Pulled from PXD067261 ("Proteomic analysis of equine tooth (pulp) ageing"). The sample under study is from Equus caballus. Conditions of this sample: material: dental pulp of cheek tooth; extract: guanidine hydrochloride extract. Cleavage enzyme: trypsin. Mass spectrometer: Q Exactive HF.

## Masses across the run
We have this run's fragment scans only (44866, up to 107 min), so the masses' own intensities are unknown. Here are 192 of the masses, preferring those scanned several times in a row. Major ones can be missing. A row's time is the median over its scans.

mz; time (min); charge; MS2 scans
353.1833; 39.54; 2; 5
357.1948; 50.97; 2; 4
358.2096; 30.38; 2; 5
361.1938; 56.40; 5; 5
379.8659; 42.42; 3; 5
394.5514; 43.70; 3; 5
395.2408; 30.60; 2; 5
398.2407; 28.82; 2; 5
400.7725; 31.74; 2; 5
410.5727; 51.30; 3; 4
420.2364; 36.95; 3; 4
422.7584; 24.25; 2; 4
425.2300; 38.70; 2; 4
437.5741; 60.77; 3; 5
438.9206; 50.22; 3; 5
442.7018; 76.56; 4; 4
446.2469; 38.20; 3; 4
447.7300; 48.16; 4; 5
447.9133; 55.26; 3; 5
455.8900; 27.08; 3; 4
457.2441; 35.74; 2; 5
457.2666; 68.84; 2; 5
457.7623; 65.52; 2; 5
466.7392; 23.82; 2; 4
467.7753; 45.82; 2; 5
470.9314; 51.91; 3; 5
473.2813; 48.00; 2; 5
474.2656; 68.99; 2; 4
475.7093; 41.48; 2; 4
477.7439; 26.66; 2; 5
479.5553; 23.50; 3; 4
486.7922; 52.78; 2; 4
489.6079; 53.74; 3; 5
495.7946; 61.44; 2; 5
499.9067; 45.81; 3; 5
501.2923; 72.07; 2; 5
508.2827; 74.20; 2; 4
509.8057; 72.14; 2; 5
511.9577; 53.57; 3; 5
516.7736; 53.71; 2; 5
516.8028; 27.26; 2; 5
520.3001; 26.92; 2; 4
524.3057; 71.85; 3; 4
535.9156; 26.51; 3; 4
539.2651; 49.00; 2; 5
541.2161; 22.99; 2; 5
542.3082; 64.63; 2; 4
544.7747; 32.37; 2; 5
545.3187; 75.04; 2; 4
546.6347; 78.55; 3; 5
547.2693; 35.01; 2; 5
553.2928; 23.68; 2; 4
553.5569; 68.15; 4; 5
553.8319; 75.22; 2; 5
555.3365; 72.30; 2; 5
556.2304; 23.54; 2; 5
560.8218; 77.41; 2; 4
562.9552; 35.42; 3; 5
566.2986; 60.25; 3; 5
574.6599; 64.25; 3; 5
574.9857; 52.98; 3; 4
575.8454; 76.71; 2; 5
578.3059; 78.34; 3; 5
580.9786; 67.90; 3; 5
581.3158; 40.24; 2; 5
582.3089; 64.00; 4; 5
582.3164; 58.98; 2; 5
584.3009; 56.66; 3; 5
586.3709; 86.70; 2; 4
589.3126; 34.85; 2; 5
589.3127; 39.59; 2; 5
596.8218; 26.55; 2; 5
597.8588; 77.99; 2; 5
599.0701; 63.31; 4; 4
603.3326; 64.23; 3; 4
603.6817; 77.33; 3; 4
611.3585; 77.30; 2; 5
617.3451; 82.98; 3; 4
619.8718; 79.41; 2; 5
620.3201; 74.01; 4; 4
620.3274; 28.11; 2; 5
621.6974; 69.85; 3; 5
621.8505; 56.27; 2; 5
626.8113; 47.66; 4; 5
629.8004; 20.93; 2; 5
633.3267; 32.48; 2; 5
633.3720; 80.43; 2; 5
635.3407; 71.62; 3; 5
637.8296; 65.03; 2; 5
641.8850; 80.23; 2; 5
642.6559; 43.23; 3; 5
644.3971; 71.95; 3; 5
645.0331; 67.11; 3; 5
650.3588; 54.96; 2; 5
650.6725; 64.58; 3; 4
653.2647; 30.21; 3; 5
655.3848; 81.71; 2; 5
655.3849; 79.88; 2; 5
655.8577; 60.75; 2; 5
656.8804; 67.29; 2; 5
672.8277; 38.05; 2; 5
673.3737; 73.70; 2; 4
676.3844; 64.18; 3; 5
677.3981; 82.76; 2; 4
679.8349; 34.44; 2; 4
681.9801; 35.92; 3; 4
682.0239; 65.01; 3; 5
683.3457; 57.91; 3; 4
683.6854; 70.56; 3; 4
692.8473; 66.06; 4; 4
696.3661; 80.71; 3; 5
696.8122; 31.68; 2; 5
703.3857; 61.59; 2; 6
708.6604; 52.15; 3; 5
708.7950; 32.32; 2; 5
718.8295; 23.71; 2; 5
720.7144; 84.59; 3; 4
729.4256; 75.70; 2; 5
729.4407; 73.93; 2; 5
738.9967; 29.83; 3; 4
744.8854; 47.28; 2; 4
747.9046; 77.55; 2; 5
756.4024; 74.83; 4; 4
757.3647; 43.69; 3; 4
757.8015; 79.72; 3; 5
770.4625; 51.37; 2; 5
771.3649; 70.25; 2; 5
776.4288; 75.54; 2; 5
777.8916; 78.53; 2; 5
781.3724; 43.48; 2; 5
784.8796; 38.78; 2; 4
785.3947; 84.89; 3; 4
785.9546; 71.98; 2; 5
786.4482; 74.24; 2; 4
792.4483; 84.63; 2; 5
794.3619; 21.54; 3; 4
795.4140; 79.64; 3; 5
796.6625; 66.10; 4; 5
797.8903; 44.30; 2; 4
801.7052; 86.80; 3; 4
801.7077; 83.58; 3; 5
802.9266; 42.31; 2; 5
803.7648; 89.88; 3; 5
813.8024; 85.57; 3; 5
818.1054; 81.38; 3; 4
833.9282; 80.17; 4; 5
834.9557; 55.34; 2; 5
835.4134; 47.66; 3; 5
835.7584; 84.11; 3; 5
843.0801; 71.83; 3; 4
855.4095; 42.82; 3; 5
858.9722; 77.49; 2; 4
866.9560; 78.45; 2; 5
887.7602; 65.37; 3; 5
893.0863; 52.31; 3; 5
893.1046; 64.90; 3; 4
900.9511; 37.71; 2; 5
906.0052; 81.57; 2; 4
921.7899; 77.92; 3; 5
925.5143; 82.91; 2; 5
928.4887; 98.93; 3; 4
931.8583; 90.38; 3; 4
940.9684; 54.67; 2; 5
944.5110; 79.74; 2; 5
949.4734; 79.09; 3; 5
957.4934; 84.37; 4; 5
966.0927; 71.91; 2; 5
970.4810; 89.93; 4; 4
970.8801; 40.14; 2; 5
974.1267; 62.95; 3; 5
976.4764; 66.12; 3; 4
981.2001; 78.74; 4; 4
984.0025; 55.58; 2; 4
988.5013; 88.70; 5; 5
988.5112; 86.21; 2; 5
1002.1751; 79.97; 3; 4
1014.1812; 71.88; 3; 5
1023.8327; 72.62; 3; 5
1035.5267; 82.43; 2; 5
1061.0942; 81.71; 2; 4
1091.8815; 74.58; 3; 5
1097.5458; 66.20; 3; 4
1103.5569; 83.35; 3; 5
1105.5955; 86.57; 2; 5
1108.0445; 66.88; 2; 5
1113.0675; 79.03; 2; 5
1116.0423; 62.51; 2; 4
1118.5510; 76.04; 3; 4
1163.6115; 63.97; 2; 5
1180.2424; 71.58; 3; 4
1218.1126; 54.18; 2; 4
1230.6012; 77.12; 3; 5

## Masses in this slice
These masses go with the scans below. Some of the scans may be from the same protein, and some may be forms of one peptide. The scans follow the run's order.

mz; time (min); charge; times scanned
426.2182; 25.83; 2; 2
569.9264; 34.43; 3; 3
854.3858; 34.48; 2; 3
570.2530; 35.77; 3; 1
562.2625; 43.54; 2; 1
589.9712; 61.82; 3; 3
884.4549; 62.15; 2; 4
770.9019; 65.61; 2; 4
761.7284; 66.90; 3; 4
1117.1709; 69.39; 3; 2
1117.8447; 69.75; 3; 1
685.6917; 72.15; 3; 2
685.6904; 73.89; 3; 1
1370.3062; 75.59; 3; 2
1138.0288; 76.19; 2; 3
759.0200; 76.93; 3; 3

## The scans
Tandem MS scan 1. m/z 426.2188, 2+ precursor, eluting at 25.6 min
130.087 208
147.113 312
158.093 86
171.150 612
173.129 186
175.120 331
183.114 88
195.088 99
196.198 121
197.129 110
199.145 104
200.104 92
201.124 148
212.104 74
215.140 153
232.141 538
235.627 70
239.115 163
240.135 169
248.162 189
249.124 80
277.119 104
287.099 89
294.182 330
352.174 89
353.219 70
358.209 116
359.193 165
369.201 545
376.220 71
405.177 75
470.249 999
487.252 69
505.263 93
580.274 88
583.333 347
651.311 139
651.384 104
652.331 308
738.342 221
Candidates:
  LSANGDFK	0.99
Fragment matches: 130.087 = y1-NH3; 147.113 = y1; 173.129 = a2; 183.114 = b2-H2O; 201.124 = b2; 287.099 = int(NGD); 294.182 = y2; 580.274 = y5; 651.311 = y6; 738.342 = y7

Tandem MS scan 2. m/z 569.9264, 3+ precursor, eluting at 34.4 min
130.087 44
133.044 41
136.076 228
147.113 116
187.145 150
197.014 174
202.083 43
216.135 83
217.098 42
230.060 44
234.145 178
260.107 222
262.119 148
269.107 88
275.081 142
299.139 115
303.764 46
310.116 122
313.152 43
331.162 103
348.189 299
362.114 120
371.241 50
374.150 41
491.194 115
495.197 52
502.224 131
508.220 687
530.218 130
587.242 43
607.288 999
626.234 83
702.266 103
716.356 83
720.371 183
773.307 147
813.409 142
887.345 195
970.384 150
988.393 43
Candidates:
  FNMHGDANTIVC[Carbamidomethyl]NSK	0.99
Fragment matches: 130.087 = y1-NH3; 133.044 = C(cam) immonium; 147.113 = y1; 202.083 = int(NS); 216.135 = y2-H2O; 234.145 = y2; 260.107 = int(VC[Carbamidomethyl]); 262.119 = b2; 269.107 = int(MH); 275.081 = int(C[Carbamidomethyl]N); 310.116 = int(HGD); 331.162 = y3-NH3; 348.189 = y3; 362.114 = int(C[Carbamidomethyl]NS); 374.150 = int(VC[Carbamidomethyl]N); 491.194 = y4-NH3; 502.224 = a4; 508.220 = y4; 530.218 = b4; 587.242 = b5; 607.288 = y5; 702.266 = b6; 720.371 = y6; 773.307 = b7; 887.345 = b8; 970.384 = b9-H2O; 988.393 = b9

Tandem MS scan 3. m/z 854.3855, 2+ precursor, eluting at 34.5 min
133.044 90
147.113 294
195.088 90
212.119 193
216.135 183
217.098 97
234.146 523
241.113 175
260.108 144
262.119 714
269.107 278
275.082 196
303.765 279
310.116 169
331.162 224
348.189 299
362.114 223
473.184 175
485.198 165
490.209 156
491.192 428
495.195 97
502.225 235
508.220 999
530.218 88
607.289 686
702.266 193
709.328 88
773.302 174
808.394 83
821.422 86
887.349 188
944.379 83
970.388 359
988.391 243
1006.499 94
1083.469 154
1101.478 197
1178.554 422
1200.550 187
The same neutral mass as scan 2, at another charge and at about the same time. Shared peaks include scan 2's b7, b8, b9, y1, y2, y3, y4 and y5.
Candidates:
  FNMHGDANTIVC[Carbamidomethyl]NSK	0.99
Fragment matches: 133.044 = C(cam) immonium; 147.113 = y1; 195.088 = int(HG); 216.135 = y2-H2O; 234.146 = y2; 241.113 = int(MH-CO); 260.108 = int(VC[Carbamidomethyl]); 262.119 = b2; 269.107 = int(MH); 275.082 = int(C[Carbamidomethyl]N); 310.116 = int(HGD); 331.162 = y3-NH3; 348.189 = y3; 362.114 = int(C[Carbamidomethyl]NS); 490.209 = y4-H2O; 491.192 = y4-NH3; 502.225 = a4; 508.220 = y4; 530.218 = b4; 607.289 = y5; 702.266 = b6; 773.302 = b7; 821.422 = y7; 887.349 = b8; 970.388 = b9-H2O; 988.391 = b9; 1006.499 = y9; 1083.469 = b10-H2O; 1101.478 = b10; 1178.554 = y11; 1200.550 = b11

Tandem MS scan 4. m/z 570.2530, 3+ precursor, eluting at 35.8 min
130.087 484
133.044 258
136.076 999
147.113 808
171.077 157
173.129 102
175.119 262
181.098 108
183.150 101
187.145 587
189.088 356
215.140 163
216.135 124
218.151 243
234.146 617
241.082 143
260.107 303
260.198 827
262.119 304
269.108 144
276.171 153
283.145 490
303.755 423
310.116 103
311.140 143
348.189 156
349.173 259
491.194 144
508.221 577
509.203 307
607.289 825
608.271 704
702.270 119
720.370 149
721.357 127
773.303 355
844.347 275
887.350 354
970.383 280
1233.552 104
Against scan 2, this peptide measures about 0.98 Da heavier. Recurring here: that scan's b2, b6, b7, b8, y1 and y2. Shifted by that mass: scan 2's y3 to 349.173, y4 to 509.203, y5 to 608.271, y6 to 721.357.
Candidates:
  FNMHGDANTIVC[Carbamidomethyl]N[Deamidated]SK	0.85
  none of these	0.15
Fragment matches: 130.087 = y1-NH3; 133.044 = C(cam) immonium; 147.113 = y1; 216.135 = y2-H2O; 234.146 = y2; 262.119 = b2; 310.116 = int(HGD); 349.173 = y3; 491.194 = y4-H2O; 509.203 = y4; 608.271 = y5; 702.270 = b6; 721.357 = y6; 773.303 = b7; 887.350 = b8; 970.383 = b9-H2O

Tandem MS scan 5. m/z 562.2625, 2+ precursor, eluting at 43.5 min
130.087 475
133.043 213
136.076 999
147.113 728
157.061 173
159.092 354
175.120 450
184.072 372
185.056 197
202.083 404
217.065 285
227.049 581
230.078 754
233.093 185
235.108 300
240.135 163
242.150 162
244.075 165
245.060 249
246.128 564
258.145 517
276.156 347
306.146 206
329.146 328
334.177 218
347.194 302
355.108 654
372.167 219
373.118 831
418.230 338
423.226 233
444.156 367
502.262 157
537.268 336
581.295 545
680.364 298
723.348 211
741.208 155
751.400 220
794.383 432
Candidates:
  C[Carbamidomethyl]TQ[Ammonia-loss]AVYAAEK	0.50
  none of these	0.50
Fragment matches: 130.087 = y1-NH3; 133.043 = a1; 136.076 = Y immonium; 147.113 = y1; 235.108 = int(YA); 244.075 = b2-H2O; 258.145 = y2-H2O; 276.156 = y2; 306.146 = int(YAA); 334.177 = int(AVY); 347.194 = y3; 355.108 = b3-H2O; 373.118 = b3; 418.230 = y4; 444.156 = b4; 581.295 = y5; 680.364 = y6; 751.400 = y7

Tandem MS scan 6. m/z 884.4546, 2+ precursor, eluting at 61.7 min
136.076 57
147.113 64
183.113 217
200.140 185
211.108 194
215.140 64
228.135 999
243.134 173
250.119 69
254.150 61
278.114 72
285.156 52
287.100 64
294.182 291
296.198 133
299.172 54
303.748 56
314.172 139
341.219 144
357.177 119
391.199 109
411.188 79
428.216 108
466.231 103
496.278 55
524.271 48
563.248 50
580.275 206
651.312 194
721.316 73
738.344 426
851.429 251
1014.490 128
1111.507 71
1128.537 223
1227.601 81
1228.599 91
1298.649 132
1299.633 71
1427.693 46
Compared with scan 1, this peptide measures about 916.47 Da heavier. The peaks in common include that scan's y1, y2, y5, y6 and y7.
Candidates:
  LNLEAVNYLSANGDFK	0.99
Fragment matches: 136.076 = Y immonium; 147.113 = y1; 200.140 = a2; 211.108 = b2-NH3; 215.140 = int(LE-CO); 228.135 = b2; 243.134 = int(LE); 250.119 = int(NY-CO); 278.114 = int(NY); 285.156 = int(AVN); 287.100 = int(NGD); 294.182 = y2; 314.172 = int(LEA); 341.219 = b3; 357.177 = int(NLE); 391.199 = y3-H2O; 428.216 = int(NLEA); 466.231 = y4; 524.271 = b5-NH3; 563.248 = y5-NH3; 580.275 = y5; 651.312 = y6; 721.316 = y7-NH3; 738.344 = y7; 851.429 = y8; 1014.490 = y9; 1111.507 = y10-NH3; 1128.537 = y10; 1227.601 = y11; 1228.599 = y11 isotope; 1298.649 = y12; 1427.693 = y13

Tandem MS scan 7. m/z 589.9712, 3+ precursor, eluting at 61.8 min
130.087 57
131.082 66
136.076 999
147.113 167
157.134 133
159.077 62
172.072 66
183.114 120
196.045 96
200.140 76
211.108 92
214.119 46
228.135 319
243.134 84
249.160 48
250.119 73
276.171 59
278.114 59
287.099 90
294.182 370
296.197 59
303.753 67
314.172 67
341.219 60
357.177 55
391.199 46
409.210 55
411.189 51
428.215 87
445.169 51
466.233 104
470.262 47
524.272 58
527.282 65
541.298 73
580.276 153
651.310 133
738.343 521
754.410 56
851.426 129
Same neutral mass as scan 6, in a different charge state and at about the same time. Recurring here: that scan's b3, y1, y2, y4, y5, y6, y7 and y8.
Candidates:
  LNLEAVNYLSANGDFK	0.99
Fragment matches: 130.087 = y1-NH3; 131.082 = int(SA-CO); 136.076 = Y immonium; 147.113 = y1; 159.077 = int(SA); 172.072 = int(NG); 200.140 = a2; 211.108 = b2-NH3; 214.119 = int(VN); 228.135 = b2; 243.134 = int(LE); 250.119 = int(NY-CO); 276.171 = y2-H2O; 278.114 = int(NY); 287.099 = int(NGD); 294.182 = y2; 314.172 = int(LEA); 341.219 = b3; 357.177 = int(NLE); 391.199 = y3-H2O; 409.210 = y3; 428.215 = int(NLEA); 466.233 = y4; 470.262 = b4; 524.272 = b5-NH3; 541.298 = b5; 580.276 = y5; 651.310 = y6; 738.343 = y7; 754.410 = b7; 851.426 = y8

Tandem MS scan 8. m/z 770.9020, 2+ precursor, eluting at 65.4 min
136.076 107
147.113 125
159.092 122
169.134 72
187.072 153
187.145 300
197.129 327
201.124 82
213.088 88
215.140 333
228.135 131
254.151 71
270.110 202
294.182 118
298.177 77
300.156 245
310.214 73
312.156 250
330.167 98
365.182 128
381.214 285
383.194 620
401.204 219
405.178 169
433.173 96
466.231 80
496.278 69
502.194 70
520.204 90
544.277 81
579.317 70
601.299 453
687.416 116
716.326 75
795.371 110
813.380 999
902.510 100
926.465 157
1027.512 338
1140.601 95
Candidates:
  ADLTITLPDGYSFK	0.99
Fragment matches: 136.076 = Y immonium; 147.113 = y1; 187.072 = b2; 187.145 = int(LT-CO); 197.129 = int(LT-H2O); 213.088 = int(PD); 215.140 = int(LT); 270.110 = int(PDG); 294.182 = y2; 300.156 = b3; 312.156 = int(DLT-H2O); 330.167 = int(DLT); 381.214 = y3; 383.194 = b4-H2O; 401.204 = b4; 433.173 = int(PDGY); 496.278 = b5-H2O; 520.204 = int(PDGYS); 544.277 = y4; 601.299 = y5; 716.326 = y6; 795.371 = y7-H2O; 813.380 = y7; 926.465 = y8; 1027.512 = y9; 1140.601 = y10

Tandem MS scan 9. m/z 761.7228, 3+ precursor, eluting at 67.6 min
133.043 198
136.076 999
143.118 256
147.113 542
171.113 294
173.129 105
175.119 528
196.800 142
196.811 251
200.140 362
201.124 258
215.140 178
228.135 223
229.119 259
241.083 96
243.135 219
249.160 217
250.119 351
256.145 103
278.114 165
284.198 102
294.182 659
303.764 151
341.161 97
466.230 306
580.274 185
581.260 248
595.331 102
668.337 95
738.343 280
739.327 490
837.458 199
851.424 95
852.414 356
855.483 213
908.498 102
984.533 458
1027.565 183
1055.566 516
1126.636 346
Compared with scan 6, the neutral mass is about 515.25 Da heavier. Shared peaks include scan 6's y1, y2 and y4.
Candidates:
  FPNRLNLEAVNYLSAN[Deamidated]GDFK	0.80
  none of these	0.20
Fragment matches: 136.076 = Y immonium; 143.118 = int(AV-CO); 147.113 = y1; 171.113 = int(AV); 173.129 = int(LS-CO); 200.140 = int(LN-CO); 201.124 = int(LS); 215.140 = int(LE-CO); 228.135 = int(LN); 243.135 = int(LE); 250.119 = int(NY-CO); 278.114 = int(NY); 294.182 = y2; 341.161 = b3-H2O; 466.230 = y4; 581.260 = y5; 595.331 = int(PNRLN); 739.327 = y7; 852.414 = y8; 855.483 = b7; 984.533 = b8; 1027.565 = a9; 1055.566 = b9

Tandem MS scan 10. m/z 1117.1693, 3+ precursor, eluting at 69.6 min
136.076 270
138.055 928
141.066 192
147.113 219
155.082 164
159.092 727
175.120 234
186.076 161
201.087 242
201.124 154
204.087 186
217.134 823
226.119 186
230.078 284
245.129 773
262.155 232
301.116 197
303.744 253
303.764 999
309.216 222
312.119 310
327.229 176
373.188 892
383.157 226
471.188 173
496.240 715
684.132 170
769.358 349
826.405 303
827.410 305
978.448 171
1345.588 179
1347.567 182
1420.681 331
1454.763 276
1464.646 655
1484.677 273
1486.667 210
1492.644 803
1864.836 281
Candidates:
  DGGAWGTEQRESAFPFQP[Oxidation]GSVMEVC[Carbamidomethyl]ISFDK selected as M+1	0.65
  DGGAWGTEQRESAFPFQPGSVM[Oxidation]EVC[Carbamidomethyl]ISFDK selected as M+1	0.20
  none of these	0.15
Fragment matches for the leading candidate: 147.113 = y1; 159.092 = W immonium; 230.078 = b3; 301.116 = b4; 373.188 = int(PFQ); 496.240 = y4; 769.358 = y6; 1345.588 = b13; 1484.677 = y13; 1492.644 = b14; 1864.836 = b17

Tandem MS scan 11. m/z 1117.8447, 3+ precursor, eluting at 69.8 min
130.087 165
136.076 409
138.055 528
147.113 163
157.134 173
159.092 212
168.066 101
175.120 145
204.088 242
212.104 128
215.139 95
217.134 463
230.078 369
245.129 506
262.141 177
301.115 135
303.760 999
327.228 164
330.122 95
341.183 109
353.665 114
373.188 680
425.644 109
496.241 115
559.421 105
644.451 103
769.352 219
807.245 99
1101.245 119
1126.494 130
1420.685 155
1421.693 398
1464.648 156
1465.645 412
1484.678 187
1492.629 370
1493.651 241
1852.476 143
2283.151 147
Candidates:
  DGGAWGTEQRESAFPFQP[Oxidation]GSVMEVC[Carbamidomethyl]ISFDK selected as M+3	0.60
  DGGAWGTEQRESAFPFQPGSVM[Oxidation]EVC[Carbamidomethyl]ISFDK selected as M+3	0.30
Fragment matches for the leading candidate: 130.087 = y1-NH3; 147.113 = y1; 159.092 = W immonium; 230.078 = b3; 262.141 = y2; 301.115 = b4; 373.188 = int(PFQ); 496.241 = y4; 769.352 = y6; 1484.678 = y13

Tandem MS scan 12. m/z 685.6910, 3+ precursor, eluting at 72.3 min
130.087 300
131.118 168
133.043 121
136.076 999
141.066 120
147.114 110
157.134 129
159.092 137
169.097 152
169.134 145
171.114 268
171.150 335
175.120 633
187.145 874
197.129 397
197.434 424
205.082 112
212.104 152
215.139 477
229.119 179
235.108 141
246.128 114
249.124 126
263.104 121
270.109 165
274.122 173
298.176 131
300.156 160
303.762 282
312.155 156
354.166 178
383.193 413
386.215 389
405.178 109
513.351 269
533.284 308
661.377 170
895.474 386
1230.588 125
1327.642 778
Compared with scan 8, this peptide measures about 514.26 Da heavier. Recurring here: scan 8's b3. Shifted by that mass: that scan's y1 to 661.377 (y5 here), y3 to 895.474 (y7 here), y6 to 1230.588 (y10 here), y7 to 1327.642 (y11 here).
Candidates:
  ADLTITLPDGYSFKFPNR	0.90
Fragment matches: 136.076 = Y immonium; 175.120 = y1; 270.109 = int(PDG); 300.156 = b3; 383.193 = b4-H2O; 386.215 = y3; 533.284 = y4; 661.377 = y5; 895.474 = y7; 1230.588 = y10; 1327.642 = y11

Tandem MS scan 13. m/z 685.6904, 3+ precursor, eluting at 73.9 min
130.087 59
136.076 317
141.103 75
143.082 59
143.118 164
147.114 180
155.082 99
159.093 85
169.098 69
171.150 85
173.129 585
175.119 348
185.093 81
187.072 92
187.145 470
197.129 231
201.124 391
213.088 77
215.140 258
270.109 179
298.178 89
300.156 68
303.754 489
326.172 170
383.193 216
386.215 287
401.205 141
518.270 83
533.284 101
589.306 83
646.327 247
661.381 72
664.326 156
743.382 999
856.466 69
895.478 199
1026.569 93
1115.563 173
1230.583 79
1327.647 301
The same precursor as scan 12, but 2 min later. Shared peaks include that scan's b3, y1, y3, y4, y5, y7, y10 and y11.
Candidates:
  ADLTITLPDGYSFKFPNR	0.99
Fragment matches: 136.076 = Y immonium; 175.119 = y1; 187.072 = b2; 270.109 = int(PDG); 300.156 = b3; 326.172 = int(LPD); 383.193 = b4-H2O; 386.215 = y3; 401.205 = b4; 533.284 = y4; 661.381 = y5; 664.326 = y11^2+; 895.478 = y7; 1115.563 = y9; 1230.583 = y10; 1327.647 = y11

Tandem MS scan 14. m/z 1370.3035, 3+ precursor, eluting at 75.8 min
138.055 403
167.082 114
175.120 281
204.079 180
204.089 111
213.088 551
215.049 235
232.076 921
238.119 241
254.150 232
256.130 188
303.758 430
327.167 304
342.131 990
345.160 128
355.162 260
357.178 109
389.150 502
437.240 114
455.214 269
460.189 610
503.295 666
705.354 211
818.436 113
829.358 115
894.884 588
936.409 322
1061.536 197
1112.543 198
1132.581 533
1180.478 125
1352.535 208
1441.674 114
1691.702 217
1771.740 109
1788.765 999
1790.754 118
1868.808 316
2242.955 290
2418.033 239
Candidates:
  LGLGIDEDEVAAEEPSAAVPDEIPPLEGDEDASRMEEVD	0.60
  none of these	0.40
Fragment matches: 238.119 = int(PSA-H2O); 256.130 = int(PSA); 327.167 = int(PSAA); 342.131 = int(PDE); 437.240 = int(EIPP); 455.214 = int(PDEI); 460.189 = y8-NH3^2+; 894.884 = y16^2+; 936.409 = y8; 1112.543 = b11; 1180.478 = y10; 1352.535 = y12; 1441.674 = b14; 1691.702 = y15; 1771.740 = y16-NH3; 1788.765 = y16; 2242.955 = y20

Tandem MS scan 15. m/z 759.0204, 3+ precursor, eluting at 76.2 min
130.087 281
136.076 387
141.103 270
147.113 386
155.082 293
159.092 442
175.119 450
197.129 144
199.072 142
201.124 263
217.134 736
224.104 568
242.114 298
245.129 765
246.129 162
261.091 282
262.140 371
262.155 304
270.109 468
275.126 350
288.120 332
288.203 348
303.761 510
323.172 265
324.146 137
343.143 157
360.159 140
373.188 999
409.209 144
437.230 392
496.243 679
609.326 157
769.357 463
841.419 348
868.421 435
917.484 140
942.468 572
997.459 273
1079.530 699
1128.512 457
Candidates:
  ESAFPFQPGSVMEVC[Carbamidomethyl]ISFDK	0.99
Fragment matches: 130.087 = y1-NH3; 147.113 = y1; 199.072 = b2-H2O; 224.104 = int(PGS-H2O); 242.114 = int(PGS); 262.140 = y2; 270.109 = b3-H2O; 288.120 = b3; 360.159 = int(VME); 373.188 = int(PFQ); 409.209 = y3; 496.243 = y4; 609.326 = y5; 769.357 = y6; 868.421 = y7; 1128.512 = y9

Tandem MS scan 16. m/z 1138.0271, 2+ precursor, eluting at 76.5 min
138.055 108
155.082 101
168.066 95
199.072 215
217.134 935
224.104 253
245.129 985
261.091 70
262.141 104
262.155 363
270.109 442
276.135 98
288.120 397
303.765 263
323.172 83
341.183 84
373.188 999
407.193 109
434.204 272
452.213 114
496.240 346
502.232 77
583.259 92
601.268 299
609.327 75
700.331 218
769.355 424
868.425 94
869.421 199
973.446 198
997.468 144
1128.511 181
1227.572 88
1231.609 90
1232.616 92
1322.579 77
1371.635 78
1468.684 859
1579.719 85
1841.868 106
The same neutral mass as scan 15, in a different charge state and at about the same time. Shared peaks include that scan's b3, y2, y4, y5, y6, y7 and y9.
Candidates:
  ESAFPFQPGSVMEVC[Carbamidomethyl]ISFDK	0.99
Fragment matches: 199.072 = b2-H2O; 262.141 = y2; 270.109 = b3-H2O; 288.120 = b3; 341.183 = int(PGSV); 373.188 = int(PFQ); 496.240 = y4; 502.232 = int(EVC[Carbamidomethyl]I); 601.268 = int(PGSVME); 609.327 = y5; 769.355 = y6; 868.425 = y7; 997.468 = y8; 1128.511 = y9; 1227.572 = y10; 1371.635 = y12; 1468.684 = y13; 1579.719 = y14-NH3

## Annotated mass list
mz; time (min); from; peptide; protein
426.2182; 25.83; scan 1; LSANGDFK; Galectin (A0A9L0RP68)
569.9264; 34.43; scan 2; FNMHGDANTIVC[Carbamidomethyl]NSK; Galectin (A0A9L0RP68)
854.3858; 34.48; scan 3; FNMHGDANTIVC[Carbamidomethyl]NSK; Galectin (A0A9L0RP68)
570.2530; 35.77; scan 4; FNMHGDANTIVC[Carbamidomethyl]N[Deamidated]SK; Galectin (A0A9L0RP68)
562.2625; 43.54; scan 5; C[Carbamidomethyl]TQ[Ammonia-loss]AVYAAEK (uncertain); CSRP1, if the peptide is right
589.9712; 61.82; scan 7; LNLEAVNYLSANGDFK; Galectin (A0A9L0RP68)
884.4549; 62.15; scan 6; LNLEAVNYLSANGDFK; Galectin (A0A9L0RP68)
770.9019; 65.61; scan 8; ADLTITLPDGYSFK; Galectin (A0A9L0RP68)
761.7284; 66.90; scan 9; FPNRLNLEAVNYLSAN[Deamidated]GDFK (uncertain); Galectin (A0A9L0RP68), if the peptide is right
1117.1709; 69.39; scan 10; DGGAWGTEQRESAFPFQP[Oxidation]GSVMEVC[Carbamidomethyl]ISFDK selected as M+1 (site uncertain); Galectin (A0A9L0RP68)
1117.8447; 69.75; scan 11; DGGAWGTEQRESAFPFQP[Oxidation]GSVMEVC[Carbamidomethyl]ISFDK selected as M+3 (site uncertain); Galectin (A0A9L0RP68)
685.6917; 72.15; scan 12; ADLTITLPDGYSFKFPNR; Galectin (A0A9L0RP68)
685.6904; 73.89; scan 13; ADLTITLPDGYSFKFPNR; Galectin (A0A9L0RP68)
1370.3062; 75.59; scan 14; LGLGIDEDEVAAEEPSAAVPDEIPPLEGDEDASRMEEVD (uncertain); HSP90AB1, if the peptide is right
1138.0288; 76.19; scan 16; ESAFPFQPGSVMEVC[Carbamidomethyl]ISFDK; Galectin (A0A9L0RP68)
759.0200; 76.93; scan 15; ESAFPFQPGSVMEVC[Carbamidomethyl]ISFDK; Galectin (A0A9L0RP68)

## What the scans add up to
- Scans 1, 2, 3, 4, 6, 7, 8, 10, 11, 12, 13, 15 and 16: 7 peptides of Galectin (A0A9L0RP68). These scans cover residues 50-128 of its 149 residues. Scan 9 may belong here too.